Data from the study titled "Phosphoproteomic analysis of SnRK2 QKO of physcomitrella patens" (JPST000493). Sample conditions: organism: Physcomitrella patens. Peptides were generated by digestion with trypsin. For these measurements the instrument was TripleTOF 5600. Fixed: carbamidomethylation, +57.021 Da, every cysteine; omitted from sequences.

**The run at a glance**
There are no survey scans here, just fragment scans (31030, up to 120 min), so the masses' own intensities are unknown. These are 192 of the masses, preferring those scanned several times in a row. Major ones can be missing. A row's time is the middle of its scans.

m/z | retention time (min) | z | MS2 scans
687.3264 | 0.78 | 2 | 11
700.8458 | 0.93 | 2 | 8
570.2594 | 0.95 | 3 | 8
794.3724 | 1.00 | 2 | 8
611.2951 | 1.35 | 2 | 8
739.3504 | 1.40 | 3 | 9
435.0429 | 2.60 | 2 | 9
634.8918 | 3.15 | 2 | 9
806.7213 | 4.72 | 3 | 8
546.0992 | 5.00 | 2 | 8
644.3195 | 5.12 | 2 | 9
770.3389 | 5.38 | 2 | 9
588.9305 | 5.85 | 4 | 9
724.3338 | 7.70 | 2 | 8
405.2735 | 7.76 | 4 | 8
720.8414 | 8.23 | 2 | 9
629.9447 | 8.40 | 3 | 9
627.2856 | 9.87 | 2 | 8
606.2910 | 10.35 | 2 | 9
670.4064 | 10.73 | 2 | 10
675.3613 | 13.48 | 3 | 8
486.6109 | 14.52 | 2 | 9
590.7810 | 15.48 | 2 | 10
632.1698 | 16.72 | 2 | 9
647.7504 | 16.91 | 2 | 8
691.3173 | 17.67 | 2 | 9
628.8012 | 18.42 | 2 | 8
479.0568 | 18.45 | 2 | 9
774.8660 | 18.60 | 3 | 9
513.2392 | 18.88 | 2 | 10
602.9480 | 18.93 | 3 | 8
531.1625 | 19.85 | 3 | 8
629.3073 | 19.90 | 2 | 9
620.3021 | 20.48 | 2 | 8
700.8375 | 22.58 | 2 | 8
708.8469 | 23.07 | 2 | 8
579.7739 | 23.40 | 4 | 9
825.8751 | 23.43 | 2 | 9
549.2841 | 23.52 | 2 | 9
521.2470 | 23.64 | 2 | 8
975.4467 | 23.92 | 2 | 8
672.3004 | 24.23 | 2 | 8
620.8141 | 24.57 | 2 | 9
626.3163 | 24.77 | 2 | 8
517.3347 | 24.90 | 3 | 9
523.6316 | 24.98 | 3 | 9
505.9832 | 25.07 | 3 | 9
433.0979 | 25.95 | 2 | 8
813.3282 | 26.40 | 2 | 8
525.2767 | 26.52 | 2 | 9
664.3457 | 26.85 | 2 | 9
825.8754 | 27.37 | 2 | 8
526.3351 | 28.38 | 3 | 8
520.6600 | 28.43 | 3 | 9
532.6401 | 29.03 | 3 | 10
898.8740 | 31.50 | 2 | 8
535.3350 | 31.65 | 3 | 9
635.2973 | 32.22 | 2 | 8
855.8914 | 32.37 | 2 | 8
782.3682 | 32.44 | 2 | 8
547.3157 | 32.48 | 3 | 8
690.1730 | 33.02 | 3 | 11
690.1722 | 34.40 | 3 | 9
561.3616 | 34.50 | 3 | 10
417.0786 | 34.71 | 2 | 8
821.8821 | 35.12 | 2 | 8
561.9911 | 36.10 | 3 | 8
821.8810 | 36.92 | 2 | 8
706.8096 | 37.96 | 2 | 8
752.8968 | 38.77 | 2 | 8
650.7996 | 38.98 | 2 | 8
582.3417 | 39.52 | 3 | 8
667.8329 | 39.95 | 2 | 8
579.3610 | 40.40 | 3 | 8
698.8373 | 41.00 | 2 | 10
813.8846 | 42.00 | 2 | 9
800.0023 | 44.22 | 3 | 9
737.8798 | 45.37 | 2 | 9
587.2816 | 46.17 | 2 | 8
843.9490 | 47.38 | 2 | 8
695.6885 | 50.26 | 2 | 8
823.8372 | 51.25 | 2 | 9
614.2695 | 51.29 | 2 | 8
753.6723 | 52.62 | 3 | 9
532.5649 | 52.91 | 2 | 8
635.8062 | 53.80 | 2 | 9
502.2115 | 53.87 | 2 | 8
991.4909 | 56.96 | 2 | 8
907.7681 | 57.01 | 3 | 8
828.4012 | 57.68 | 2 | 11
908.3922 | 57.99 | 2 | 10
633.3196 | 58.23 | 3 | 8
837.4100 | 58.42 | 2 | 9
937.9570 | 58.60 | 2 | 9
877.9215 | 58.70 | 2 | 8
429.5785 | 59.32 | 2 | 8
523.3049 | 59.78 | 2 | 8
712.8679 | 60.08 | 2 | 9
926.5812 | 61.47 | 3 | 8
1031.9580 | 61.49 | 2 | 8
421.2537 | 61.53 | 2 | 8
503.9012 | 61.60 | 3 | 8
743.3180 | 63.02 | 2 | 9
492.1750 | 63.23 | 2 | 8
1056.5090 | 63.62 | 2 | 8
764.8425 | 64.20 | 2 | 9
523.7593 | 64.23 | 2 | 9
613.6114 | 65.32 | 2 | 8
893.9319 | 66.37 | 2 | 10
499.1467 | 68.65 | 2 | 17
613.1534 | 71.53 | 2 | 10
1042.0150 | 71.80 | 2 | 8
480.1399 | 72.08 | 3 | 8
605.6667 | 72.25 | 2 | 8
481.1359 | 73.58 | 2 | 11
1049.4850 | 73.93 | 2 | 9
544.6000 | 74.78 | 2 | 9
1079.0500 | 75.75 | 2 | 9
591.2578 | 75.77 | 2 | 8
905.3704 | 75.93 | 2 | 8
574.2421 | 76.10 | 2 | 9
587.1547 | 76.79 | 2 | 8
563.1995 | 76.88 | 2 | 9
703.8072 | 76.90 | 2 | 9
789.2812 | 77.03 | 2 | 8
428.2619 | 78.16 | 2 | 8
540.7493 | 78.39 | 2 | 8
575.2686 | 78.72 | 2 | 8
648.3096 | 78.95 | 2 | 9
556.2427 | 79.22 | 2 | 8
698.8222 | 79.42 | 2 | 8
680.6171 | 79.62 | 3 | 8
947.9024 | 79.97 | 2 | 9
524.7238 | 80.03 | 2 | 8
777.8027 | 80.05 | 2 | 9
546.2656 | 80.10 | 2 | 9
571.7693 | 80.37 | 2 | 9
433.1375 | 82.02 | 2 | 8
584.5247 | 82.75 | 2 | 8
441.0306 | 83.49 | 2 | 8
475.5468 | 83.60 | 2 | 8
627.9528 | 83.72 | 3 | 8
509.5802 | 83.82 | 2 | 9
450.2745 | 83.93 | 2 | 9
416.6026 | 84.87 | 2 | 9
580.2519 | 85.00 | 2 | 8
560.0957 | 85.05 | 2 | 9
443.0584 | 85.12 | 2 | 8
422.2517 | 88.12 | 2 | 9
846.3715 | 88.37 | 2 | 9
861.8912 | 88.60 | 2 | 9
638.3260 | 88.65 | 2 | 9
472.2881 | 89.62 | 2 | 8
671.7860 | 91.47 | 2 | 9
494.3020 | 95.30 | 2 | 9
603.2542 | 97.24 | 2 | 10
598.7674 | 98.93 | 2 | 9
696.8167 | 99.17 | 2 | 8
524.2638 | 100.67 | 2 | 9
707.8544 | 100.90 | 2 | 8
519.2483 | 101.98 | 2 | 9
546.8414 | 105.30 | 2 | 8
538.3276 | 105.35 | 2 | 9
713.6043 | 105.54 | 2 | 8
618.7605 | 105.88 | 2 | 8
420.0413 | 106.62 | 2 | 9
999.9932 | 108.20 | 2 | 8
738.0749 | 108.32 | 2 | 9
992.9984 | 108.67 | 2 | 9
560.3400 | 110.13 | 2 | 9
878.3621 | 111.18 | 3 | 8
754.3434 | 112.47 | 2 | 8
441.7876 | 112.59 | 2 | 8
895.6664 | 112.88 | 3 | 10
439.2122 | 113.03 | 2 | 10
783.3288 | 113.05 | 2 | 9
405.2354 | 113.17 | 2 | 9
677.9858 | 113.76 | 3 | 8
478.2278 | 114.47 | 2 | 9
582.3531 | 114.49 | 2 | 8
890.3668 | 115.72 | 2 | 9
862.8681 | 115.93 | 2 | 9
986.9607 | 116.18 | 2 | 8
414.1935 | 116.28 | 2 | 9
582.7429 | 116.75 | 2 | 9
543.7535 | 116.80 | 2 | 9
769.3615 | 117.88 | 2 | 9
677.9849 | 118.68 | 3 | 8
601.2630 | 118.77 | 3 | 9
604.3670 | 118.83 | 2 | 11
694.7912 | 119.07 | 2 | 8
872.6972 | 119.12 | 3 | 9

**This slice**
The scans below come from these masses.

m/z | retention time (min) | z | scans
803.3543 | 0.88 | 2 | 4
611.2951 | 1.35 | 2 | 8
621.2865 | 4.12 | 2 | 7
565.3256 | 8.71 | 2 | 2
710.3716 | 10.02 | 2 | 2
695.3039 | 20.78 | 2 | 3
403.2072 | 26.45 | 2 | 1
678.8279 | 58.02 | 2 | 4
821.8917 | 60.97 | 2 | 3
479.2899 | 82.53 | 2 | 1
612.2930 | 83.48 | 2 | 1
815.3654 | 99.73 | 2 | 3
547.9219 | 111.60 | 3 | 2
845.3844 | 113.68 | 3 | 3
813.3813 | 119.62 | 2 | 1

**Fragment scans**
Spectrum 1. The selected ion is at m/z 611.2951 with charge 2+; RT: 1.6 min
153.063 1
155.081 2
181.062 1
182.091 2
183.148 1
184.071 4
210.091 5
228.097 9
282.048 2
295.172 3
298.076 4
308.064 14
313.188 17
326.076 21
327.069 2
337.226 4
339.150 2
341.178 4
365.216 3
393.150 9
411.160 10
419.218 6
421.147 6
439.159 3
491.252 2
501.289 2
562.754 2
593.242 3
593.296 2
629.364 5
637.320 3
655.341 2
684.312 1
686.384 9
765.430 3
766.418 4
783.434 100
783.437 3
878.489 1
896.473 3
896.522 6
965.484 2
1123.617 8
Sequence: S[Phospho]GTIPGPLSGQK - moderate, 80%; or SGT[Phospho]IPGPLSGQK - very low, 5%
These differ only in where the modification sits.
Interpreted peaks (best match): 326.076 (b3) | 308.064 (b3-H2O) | 686.384 (y7) | 228.097 (b3-H3PO4) | 896.522 (y9) | 421.147 (b4-H2O) | 629.364 (y6) | 766.418 (y8-NH3) | 439.159 (b4) | 783.437 (y8) | 765.430 (y8-H2O) | 365.216 (internal IPGP)

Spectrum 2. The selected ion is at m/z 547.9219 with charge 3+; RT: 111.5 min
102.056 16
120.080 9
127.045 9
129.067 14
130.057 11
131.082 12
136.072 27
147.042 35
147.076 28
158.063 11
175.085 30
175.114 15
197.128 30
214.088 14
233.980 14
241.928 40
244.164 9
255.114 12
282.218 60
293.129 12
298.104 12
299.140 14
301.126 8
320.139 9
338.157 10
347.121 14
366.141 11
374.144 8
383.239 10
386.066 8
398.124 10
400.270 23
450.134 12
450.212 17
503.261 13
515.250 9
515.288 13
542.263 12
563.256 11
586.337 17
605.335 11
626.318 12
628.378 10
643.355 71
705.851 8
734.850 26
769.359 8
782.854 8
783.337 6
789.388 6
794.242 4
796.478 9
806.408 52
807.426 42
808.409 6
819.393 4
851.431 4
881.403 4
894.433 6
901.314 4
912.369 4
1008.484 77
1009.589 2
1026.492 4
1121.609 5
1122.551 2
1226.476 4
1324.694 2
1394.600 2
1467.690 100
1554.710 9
Sequence: SSGSDSIW[Oxidation]YGADRPK - high, 90%
Interpreted peaks: 1467.690 (y13) | 1008.484 (y8) | 643.355 (y6) | 806.408 (y7) | 147.076 (a2) | 400.270 (y3) | 586.337 (y5) | 515.288 (y4) | 626.318 (y6-NH3) | 383.239 (y3-NH3) | 244.164 (y2) | 1554.710 (y14) | 769.359 (y14-NH3(2+)) | 789.388 (y7-NH3)

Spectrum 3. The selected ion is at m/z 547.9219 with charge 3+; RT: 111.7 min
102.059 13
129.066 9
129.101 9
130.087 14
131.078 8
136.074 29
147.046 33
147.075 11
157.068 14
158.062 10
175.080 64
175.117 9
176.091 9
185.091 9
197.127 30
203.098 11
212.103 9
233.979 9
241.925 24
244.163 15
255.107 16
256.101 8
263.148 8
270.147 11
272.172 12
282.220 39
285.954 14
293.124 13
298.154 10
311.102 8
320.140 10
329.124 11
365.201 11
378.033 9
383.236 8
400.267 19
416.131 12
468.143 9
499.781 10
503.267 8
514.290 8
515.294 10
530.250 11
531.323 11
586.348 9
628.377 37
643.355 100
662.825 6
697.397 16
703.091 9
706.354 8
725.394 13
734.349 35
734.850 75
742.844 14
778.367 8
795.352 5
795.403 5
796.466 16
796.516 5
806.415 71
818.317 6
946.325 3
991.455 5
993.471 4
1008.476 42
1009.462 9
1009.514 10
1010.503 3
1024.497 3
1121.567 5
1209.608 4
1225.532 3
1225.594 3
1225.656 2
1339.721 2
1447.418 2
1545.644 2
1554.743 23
Same precursor as scan 2 and at about the same time. Shared peaks include scan 2's y2, y3, y4, y6, y7, y8 and y14.
Sequence: SSGSDSIW[Oxidation]YGADRPK - high, 90%
Interpreted peaks: 643.355 (y6) | 806.415 (y7) | 1008.476 (y8) | 734.349 (y13(2+)) | 136.074 (imm(Y)) | 1554.743 (y14) | 400.267 (y3) | 244.163 (y2) | 130.087 (y1-NH3) | 147.075 (a2) | 515.294 (y4) | 129.101 (y1-H2O) | 383.236 (y3-NH3) | 818.317 (b8-H2O) | 991.455 (y8-NH3) | 1121.567 (y9)

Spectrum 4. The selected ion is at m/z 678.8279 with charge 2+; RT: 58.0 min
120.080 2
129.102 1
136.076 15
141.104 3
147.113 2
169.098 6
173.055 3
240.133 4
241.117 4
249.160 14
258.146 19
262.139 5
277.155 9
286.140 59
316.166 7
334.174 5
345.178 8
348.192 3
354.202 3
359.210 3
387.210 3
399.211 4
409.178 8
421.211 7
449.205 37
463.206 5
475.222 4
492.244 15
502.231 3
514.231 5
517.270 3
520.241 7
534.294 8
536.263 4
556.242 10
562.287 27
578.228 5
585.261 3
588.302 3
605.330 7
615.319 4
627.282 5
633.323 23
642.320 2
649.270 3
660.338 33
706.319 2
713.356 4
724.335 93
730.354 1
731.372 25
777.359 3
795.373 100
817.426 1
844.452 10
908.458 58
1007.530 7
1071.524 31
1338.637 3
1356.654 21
Sequence: DGLYIAPAFM[Oxidation]DK - very high, 99%
Interpreted peaks: 795.373 (y7) | 724.335 (y6) | 286.140 (b3) | 908.458 (y8) | 449.205 (b4) | 660.338 (y6-CH4SO) | 1071.524 (y9) | 562.287 (b5) | 731.372 (y7-CH4SO) | 633.323 (b6) | 1356.654 (precursor) | 258.146 (a3) | 492.244 (y4-CH4SO) | 136.076 (imm(Y)) | 249.160 (internal LY-CO) | 556.242 (y4) | 844.452 (y8-CH4SO) | 277.155 (internal LY) | 345.178 (y3-CH4SO) | 409.178 (y3) | 534.294 (a5) | 316.166 (internal PAF) | 421.211 (a4) | 605.330 (a6) | 169.098 (internal AP) | 578.228 (internal PAFM[Oxidation]D) | 262.139 (y2) | 627.282 (y5) | 334.174 (internal GLY) | 536.263 (y9(2+)) | 615.319 (b6-H2O) | 240.133 (internal APA) | 348.192 (internal YIA) | 777.359 (y7-H2O) | 173.055 (b2) | 141.104 (internal AP-CO) | 706.319 (y6-H2O) | 120.080 (imm(F)) | 147.113 (y1) | 129.102 (y1-H2O)

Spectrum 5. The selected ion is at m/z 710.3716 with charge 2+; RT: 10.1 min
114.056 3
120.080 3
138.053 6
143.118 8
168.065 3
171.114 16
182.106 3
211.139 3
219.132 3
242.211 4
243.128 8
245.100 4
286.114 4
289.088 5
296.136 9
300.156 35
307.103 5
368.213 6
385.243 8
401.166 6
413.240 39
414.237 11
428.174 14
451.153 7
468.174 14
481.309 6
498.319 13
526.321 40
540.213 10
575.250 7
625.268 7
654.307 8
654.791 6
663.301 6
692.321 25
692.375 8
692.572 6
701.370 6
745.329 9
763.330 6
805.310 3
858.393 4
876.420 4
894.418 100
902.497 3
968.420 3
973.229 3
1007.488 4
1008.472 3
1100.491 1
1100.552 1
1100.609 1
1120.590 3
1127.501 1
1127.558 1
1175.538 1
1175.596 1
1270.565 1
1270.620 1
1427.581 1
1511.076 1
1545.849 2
Sequence: GLELIPSENFTSL - very high, 99%
Interpreted peaks: 894.418 (y8) | 526.321 (b5) | 413.240 (b4) | 300.156 (b3) | 692.321 (y6-H2O) | 171.114 (b2) | 428.174 (internal PSEN) | 143.118 (a2) | 385.243 (a4) | 701.370 (precursor-H2O(2+)) | 876.420 (y8-H2O) | 1007.488 (y9) | 120.080 (imm(F)) | 219.132 (y2) | 1120.590 (y10) | 1100.552 (b10) | 1270.620 (b12-H2O)

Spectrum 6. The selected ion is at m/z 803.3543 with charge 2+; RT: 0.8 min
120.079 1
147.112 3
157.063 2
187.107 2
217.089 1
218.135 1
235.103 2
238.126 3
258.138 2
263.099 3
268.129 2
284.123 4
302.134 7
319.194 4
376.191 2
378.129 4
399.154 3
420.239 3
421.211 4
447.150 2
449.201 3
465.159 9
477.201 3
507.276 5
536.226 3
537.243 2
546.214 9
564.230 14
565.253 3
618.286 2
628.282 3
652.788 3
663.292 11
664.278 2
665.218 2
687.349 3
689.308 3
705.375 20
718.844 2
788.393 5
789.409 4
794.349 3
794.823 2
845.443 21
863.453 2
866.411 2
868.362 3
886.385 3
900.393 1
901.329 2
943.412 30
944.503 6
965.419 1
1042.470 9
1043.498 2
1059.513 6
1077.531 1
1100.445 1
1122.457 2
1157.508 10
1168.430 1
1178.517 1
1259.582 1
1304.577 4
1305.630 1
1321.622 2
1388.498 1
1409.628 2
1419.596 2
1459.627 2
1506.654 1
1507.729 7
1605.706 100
Sequence: VSDFDVGT[Phospho]PTSTTAK - very high, 99%
Interpreted peaks: 1605.706 (precursor) | 943.412 (y9) | 845.443 (y9-H3PO4) | 705.375 (y7) | 564.230 (b5) | 663.292 (b6) | 1157.508 (y11) | 546.214 (b5-H2O) | 465.159 (internal SDFD) | 1042.470 (y10) | 302.134 (b3) | 1059.513 (y11-H3PO4) | 944.503 (y10-H3PO4) | 507.276 (y5) | 1304.577 (y12) | 284.123 (b3-H2O) | 378.129 (internal DFD) | 319.194 (y3) | 794.349 (precursor-H2O(2+)) | 449.201 (b4) | 652.788 (y12(2+)) | 886.385 (y8) | 420.239 (y4) | 263.099 (internal DF) | 147.112 (y1) | 1419.596 (y13) | 901.329 (b8) | 187.107 (b2) | 1321.622 (y13-H3PO4) | 900.393 (b9-H3PO4) | 1506.654 (y14) | 120.079 (imm(F))

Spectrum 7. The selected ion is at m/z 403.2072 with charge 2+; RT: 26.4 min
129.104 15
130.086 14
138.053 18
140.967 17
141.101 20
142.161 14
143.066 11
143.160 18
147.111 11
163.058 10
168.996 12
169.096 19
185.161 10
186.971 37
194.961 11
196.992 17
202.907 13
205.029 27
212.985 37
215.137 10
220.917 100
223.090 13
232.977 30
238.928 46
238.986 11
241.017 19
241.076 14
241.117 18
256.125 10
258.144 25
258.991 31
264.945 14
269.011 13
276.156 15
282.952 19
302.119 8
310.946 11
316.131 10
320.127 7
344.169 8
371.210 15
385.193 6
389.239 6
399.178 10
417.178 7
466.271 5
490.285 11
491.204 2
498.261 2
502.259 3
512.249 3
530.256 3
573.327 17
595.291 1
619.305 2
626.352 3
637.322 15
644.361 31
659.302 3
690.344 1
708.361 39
Sequence: PAM[Oxidation]TIEK - high, 90%
Interpreted peaks: 708.361 (y6) | 644.361 (y6-CH4SO) | 258.144 (y2-H2O) | 141.101 (a2) | 169.096 (b2) | 276.156 (y2) | 371.210 (precursor-CH4SO(2+)) | 637.322 (y5) | 130.086 (y1-NH3) | 147.111 (y1) | 490.285 (y4) | 316.131 (b3) | 320.127 (internal AM[Oxidation]T) | 417.178 (b4) | 389.239 (y3) | 512.249 (b5-H2O) | 530.256 (b5) | 659.302 (b6) | 619.305 (y5-H2O) | 690.344 (y6-H2O)

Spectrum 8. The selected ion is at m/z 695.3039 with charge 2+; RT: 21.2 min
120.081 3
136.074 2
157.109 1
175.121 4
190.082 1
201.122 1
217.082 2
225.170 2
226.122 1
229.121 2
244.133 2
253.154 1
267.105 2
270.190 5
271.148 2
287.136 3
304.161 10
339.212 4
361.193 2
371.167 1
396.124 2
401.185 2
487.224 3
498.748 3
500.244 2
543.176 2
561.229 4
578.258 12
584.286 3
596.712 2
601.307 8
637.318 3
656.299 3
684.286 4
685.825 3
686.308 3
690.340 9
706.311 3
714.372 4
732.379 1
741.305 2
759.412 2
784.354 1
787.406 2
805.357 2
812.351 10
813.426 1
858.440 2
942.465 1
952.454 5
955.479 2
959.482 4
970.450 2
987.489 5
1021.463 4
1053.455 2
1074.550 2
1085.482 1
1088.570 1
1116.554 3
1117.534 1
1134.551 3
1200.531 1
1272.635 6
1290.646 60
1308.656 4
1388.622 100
Sequence: RNS[Phospho]TVM[Oxidation]IMGER - very low, 30%; or RNS[Phospho]TVMIM[Oxidation]GER - very low, 10%
These differ only in where the modification sits.
Interpreted peaks (best match): 304.161 (y2) | 952.454 (y8) | 175.121 (y1) | 1021.463 (y9-H3PO4) | 686.308 (precursor-H2O(2+)) | 287.136 (y2-NH3) | 271.148 (b2) | 157.109 (y1-H2O) | 1117.534 (b10-H3PO4)

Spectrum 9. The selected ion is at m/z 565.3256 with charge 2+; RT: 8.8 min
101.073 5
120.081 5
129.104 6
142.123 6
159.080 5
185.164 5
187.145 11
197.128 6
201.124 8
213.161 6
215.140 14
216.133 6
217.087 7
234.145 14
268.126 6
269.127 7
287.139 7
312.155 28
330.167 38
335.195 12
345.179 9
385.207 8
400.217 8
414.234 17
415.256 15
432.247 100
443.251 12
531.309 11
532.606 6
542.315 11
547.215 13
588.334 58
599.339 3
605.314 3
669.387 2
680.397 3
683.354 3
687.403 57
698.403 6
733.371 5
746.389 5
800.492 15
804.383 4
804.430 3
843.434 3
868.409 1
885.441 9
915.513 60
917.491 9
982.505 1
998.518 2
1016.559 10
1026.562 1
Sequence: LTDIVGVPTSK - very high, 99%
Interpreted peaks: 432.247 (y4) | 915.513 (y9) | 588.334 (y6) | 687.403 (y7) | 330.167 (b3) | 312.155 (b3-H2O) | 414.234 (y4-H2O) | 415.256 (a4) | 800.492 (y8) | 215.140 (b2) | 234.145 (y2) | 443.251 (b4) | 335.195 (y3) | 187.145 (a2) | 531.309 (y5) | 542.315 (b5) | 1016.559 (y10) | 385.207 (internal DIVG) | 197.128 (b2-H2O) | 216.133 (y2-H2O) | 213.161 (internal IV) | 698.403 (b7) | 185.164 (internal IV-CO) | 599.339 (b6) | 680.397 (b7-H2O) | 669.387 (y7-H2O)

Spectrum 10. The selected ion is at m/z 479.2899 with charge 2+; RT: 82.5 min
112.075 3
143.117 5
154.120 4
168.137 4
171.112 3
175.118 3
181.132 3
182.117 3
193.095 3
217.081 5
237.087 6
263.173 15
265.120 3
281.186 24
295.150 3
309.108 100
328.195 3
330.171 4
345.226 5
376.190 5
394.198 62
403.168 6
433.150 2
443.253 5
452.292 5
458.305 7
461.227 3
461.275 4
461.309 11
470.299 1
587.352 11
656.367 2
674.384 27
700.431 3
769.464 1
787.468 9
Sequence: GLISEIIGR - very high, 99%
Interpreted peaks: 674.384 (y6) | 587.352 (y5) | 787.468 (y7) | 458.305 (y4) | 443.253 (internal LISE) | 345.226 (y3) | 143.117 (a2) | 175.118 (y1) | 328.195 (y3-NH3) | 171.112 (b2) | 656.367 (y6-H2O) | 769.464 (y7-H2O)

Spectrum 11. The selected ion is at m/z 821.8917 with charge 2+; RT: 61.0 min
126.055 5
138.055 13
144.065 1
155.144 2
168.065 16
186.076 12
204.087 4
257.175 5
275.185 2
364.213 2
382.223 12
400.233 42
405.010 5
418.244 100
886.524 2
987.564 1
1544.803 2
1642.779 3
Sequence: S[Phospho]NVQM[Oxidation]TPELLSSIK - low, 50%; or SNVQM[Oxidation]T[Phospho]PELLSSIK - very low, 10%
These differ only in where the modification sits.
Interpreted peaks (best match): 1642.779 (precursor) | 886.524 (y8) | 987.564 (y9)

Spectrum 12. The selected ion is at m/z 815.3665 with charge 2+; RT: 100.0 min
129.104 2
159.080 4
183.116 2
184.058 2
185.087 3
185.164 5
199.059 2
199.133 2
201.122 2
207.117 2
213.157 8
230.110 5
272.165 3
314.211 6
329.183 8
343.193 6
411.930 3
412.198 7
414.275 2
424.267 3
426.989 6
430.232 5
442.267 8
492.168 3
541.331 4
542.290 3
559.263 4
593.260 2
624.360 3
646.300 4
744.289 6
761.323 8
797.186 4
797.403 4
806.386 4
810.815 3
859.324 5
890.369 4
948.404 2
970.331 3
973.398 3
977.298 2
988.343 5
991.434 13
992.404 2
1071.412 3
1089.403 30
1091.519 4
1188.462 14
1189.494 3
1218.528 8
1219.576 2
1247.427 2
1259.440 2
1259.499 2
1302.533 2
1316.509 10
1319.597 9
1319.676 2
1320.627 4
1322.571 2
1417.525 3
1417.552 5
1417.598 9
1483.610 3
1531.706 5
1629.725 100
Sequence: IVTGAVTEDSES[Phospho]VDK - high, 90%; or IVTGAVTEDS[Phospho]ESVDK - very low, 5%
These differ only in where the modification sits.
Interpreted peaks (best match): 1629.725 (precursor) | 1089.403 (y9) | 1188.462 (y10) | 991.434 (y9-H3PO4) | 1316.509 (y12) | 1319.597 (y13-H3PO4) | 1218.528 (y12-H3PO4) | 442.267 (b5) | 213.157 (b2) | 329.183 (internal VTGA) | 761.323 (y7-H3PO4) | 314.211 (b3) | 744.289 (y6) | 343.193 (y3-H2O) | 1417.552 (y13) | 185.164 (a2) | 988.343 (y8) | 430.232 (y4-H3PO4) | 859.324 (y7) | 646.300 (y6-H3PO4) | 541.331 (b6) | 890.369 (y8-H3PO4) | 559.263 (y5-H3PO4) | 624.360 (b7-H2O) | 970.331 (y8-H2O) | 1483.610 (b14) | 1259.499 (y11) | 201.122 (internal VT)

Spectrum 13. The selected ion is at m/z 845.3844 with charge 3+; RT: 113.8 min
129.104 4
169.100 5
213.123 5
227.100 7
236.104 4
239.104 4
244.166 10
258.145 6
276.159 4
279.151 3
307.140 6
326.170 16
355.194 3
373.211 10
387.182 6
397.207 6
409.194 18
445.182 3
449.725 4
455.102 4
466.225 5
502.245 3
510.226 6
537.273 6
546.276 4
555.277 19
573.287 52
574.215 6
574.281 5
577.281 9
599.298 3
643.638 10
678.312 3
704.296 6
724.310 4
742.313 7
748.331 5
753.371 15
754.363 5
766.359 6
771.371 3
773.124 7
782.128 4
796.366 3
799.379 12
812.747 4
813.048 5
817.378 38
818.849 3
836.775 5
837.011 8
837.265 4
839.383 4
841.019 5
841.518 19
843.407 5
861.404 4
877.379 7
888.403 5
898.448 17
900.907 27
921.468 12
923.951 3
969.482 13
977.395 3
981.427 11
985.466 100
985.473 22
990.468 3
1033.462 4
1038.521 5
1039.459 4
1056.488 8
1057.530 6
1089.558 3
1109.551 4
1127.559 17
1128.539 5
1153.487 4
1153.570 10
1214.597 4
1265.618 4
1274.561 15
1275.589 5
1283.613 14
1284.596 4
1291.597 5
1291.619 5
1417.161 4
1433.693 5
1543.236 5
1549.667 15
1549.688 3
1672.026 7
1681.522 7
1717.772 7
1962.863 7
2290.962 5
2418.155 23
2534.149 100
Sequence: KEESVPEVASASS[Phospho]PAPAPM[Oxidation]AEEPK - high, 95%
Interpreted peaks: 985.466 (y9) | 2534.149 (precursor) | 573.287 (b5) | 817.378 (y7) | 555.277 (b5-H2O) | 409.194 (y7(2+)) | 898.448 (b8) | 1127.559 (b11) | 326.170 (internal VPE) | 1283.613 (b13-H3PO4) | 969.482 (b9) | 799.379 (b7) | 921.468 (y9-CH4SO) | 981.427 (b19(2+)) | 373.211 (y3) | 1153.570 (y11) | 244.166 (y2) | 577.281 (y11(2+)) | 1056.488 (y10) | 1717.772 (b17) | 227.100 (internal PE) | 574.215 (internal PM[Oxidation]AEE) | 387.182 (b3) | 397.207 (internal PEVA) | 704.296 (y13(2+)) | 258.145 (b2) | 888.403 (y8) | 2290.962 (b22) | 1038.521 (b10-H2O) | 1039.459 (y10-NH3) | 449.725 (b8(2+)) | 1109.551 (b11-H2O) | 839.383 (precursor-H2O(3+)) | 1214.597 (b12) | 1549.688 (b15) | 502.245 (y4) | 1089.558 (y11-CH4SO) | 355.194 (y3-H2O) | 818.849 (y16(2+))

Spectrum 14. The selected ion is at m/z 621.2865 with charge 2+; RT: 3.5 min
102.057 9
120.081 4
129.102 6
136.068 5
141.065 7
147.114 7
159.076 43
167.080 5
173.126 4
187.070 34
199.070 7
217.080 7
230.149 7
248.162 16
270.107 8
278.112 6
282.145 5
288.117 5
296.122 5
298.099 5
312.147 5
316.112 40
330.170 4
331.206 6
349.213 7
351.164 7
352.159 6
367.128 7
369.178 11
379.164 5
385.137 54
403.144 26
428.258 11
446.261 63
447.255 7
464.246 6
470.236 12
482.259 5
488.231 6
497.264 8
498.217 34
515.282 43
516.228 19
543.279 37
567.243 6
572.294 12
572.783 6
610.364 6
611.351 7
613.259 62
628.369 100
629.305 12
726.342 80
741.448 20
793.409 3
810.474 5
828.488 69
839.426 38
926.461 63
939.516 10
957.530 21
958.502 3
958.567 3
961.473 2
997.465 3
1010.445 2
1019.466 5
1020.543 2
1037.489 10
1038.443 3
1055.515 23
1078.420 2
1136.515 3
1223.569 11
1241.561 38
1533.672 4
Sequence: DAESILS[Phospho]PTTK - very high, 99%
Interpreted peaks: 628.369 (y6-H3PO4) | 726.342 (y6) | 828.488 (y8-H3PO4) | 926.461 (y8) | 446.261 (y4) | 613.259 (y5) | 385.137 (b4-H2O) | 515.282 (y5-H3PO4) | 159.076 (a2) | 316.112 (b3) | 1241.561 (precursor) | 839.426 (y7) | 187.070 (b2) | 498.217 (b5-H2O) | 403.144 (b4) | 1055.515 (y9) | 957.530 (y9-H3PO4) | 741.448 (y7-H3PO4) | 516.228 (b5) | 248.162 (y2) | 629.305 (b6) | 572.294 (precursor-H3PO4(2+)) | 428.258 (y4-H2O) | 1037.489 (y9-H2O) | 217.080 (internal ES) | 349.213 (y3) | 230.149 (y2-H2O) | 199.070 (internal ES-H2O) | 147.114 (y1) | 129.102 (y1-H2O) | 488.231 (a5) | 298.099 (b3-H2O) | 288.117 (a3) | 997.465 (b10-H3PO4)

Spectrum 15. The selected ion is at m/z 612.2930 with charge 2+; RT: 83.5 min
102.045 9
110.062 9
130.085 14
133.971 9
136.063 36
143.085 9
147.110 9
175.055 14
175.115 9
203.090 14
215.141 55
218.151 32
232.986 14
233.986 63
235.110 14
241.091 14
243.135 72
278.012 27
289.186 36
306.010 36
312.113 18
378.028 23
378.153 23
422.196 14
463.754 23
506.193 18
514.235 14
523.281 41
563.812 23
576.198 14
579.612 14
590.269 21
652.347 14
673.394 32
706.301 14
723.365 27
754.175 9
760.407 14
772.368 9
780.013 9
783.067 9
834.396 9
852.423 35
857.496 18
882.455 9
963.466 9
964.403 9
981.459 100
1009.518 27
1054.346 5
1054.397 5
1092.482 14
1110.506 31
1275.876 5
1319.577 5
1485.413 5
Sequence: LEEEAEYAAAK - very high, 99%
Interpreted peaks: 981.459 (y9) | 243.135 (b2) | 215.141 (a2) | 523.281 (y5) | 289.186 (y3) | 852.423 (y8) | 218.151 (y2) | 1110.506 (y10) | 723.365 (y7) | 1092.482 (y10-H2O) | 235.110 (internal YA) | 130.085 (y1-NH3) | 147.110 (y1) | 834.396 (y8-H2O)

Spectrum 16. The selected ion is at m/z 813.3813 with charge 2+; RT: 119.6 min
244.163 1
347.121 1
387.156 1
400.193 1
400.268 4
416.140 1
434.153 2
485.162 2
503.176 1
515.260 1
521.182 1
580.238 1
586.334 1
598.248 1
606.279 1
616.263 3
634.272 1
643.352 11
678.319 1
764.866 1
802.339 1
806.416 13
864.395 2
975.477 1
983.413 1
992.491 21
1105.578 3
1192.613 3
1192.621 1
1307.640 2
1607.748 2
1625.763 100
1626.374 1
Compared with scan 2, this peptide measures about 16.00 Da lighter. Recurring here: scan 2's y2, y3, y5, y6 and y7. Shifted by that mass: that scan's y8 to 992.491.
Sequence: SSGSDSIWYGADRPK - very high, 99%
Interpreted peaks: 1625.763 (precursor) | 992.491 (y8) | 806.416 (y7) | 643.352 (y6) | 400.268 (y3) | 1105.578 (y9) | 1192.613 (y10) | 616.263 (b7-H2O) | 1307.640 (y11) | 434.153 (b5) | 521.182 (b6) | 503.176 (b6-H2O) | 634.272 (b7) | 347.121 (internal SGSD) | 586.334 (y5) | 975.477 (y8-NH3) | 244.163 (y2) | 983.413 (b9) | 416.140 (b5-H2O) | 400.193 (internal GADR) | 802.339 (b8-H2O)

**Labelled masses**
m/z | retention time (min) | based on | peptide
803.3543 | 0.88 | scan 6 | VSDFDVGT[Phospho]PTSTTAK
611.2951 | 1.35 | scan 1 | S[Phospho]GTIPGPLSGQK (site uncertain)
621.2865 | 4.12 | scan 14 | DAESILS[Phospho]PTTK
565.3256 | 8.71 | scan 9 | LTDIVGVPTSK
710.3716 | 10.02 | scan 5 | GLELIPSENFTSL
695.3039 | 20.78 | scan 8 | RNS[Phospho]TVM[Oxidation]IMGER (only a guess)
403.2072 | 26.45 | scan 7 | PAM[Oxidation]TIEK
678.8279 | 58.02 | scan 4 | DGLYIAPAFM[Oxidation]DK
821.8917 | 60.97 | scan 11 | S[Phospho]NVQM[Oxidation]TPELLSSIK (only a guess)
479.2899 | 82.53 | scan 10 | GLISEIIGR
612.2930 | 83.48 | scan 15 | LEEEAEYAAAK
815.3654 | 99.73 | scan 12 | IVTGAVTEDSES[Phospho]VDK (site uncertain)
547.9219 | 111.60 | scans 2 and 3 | SSGSDSIW[Oxidation]YGADRPK
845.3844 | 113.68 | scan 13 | KEESVPEVASASS[Phospho]PAPAPM[Oxidation]AEEPK
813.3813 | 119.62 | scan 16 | SSGSDSIWYGADRPK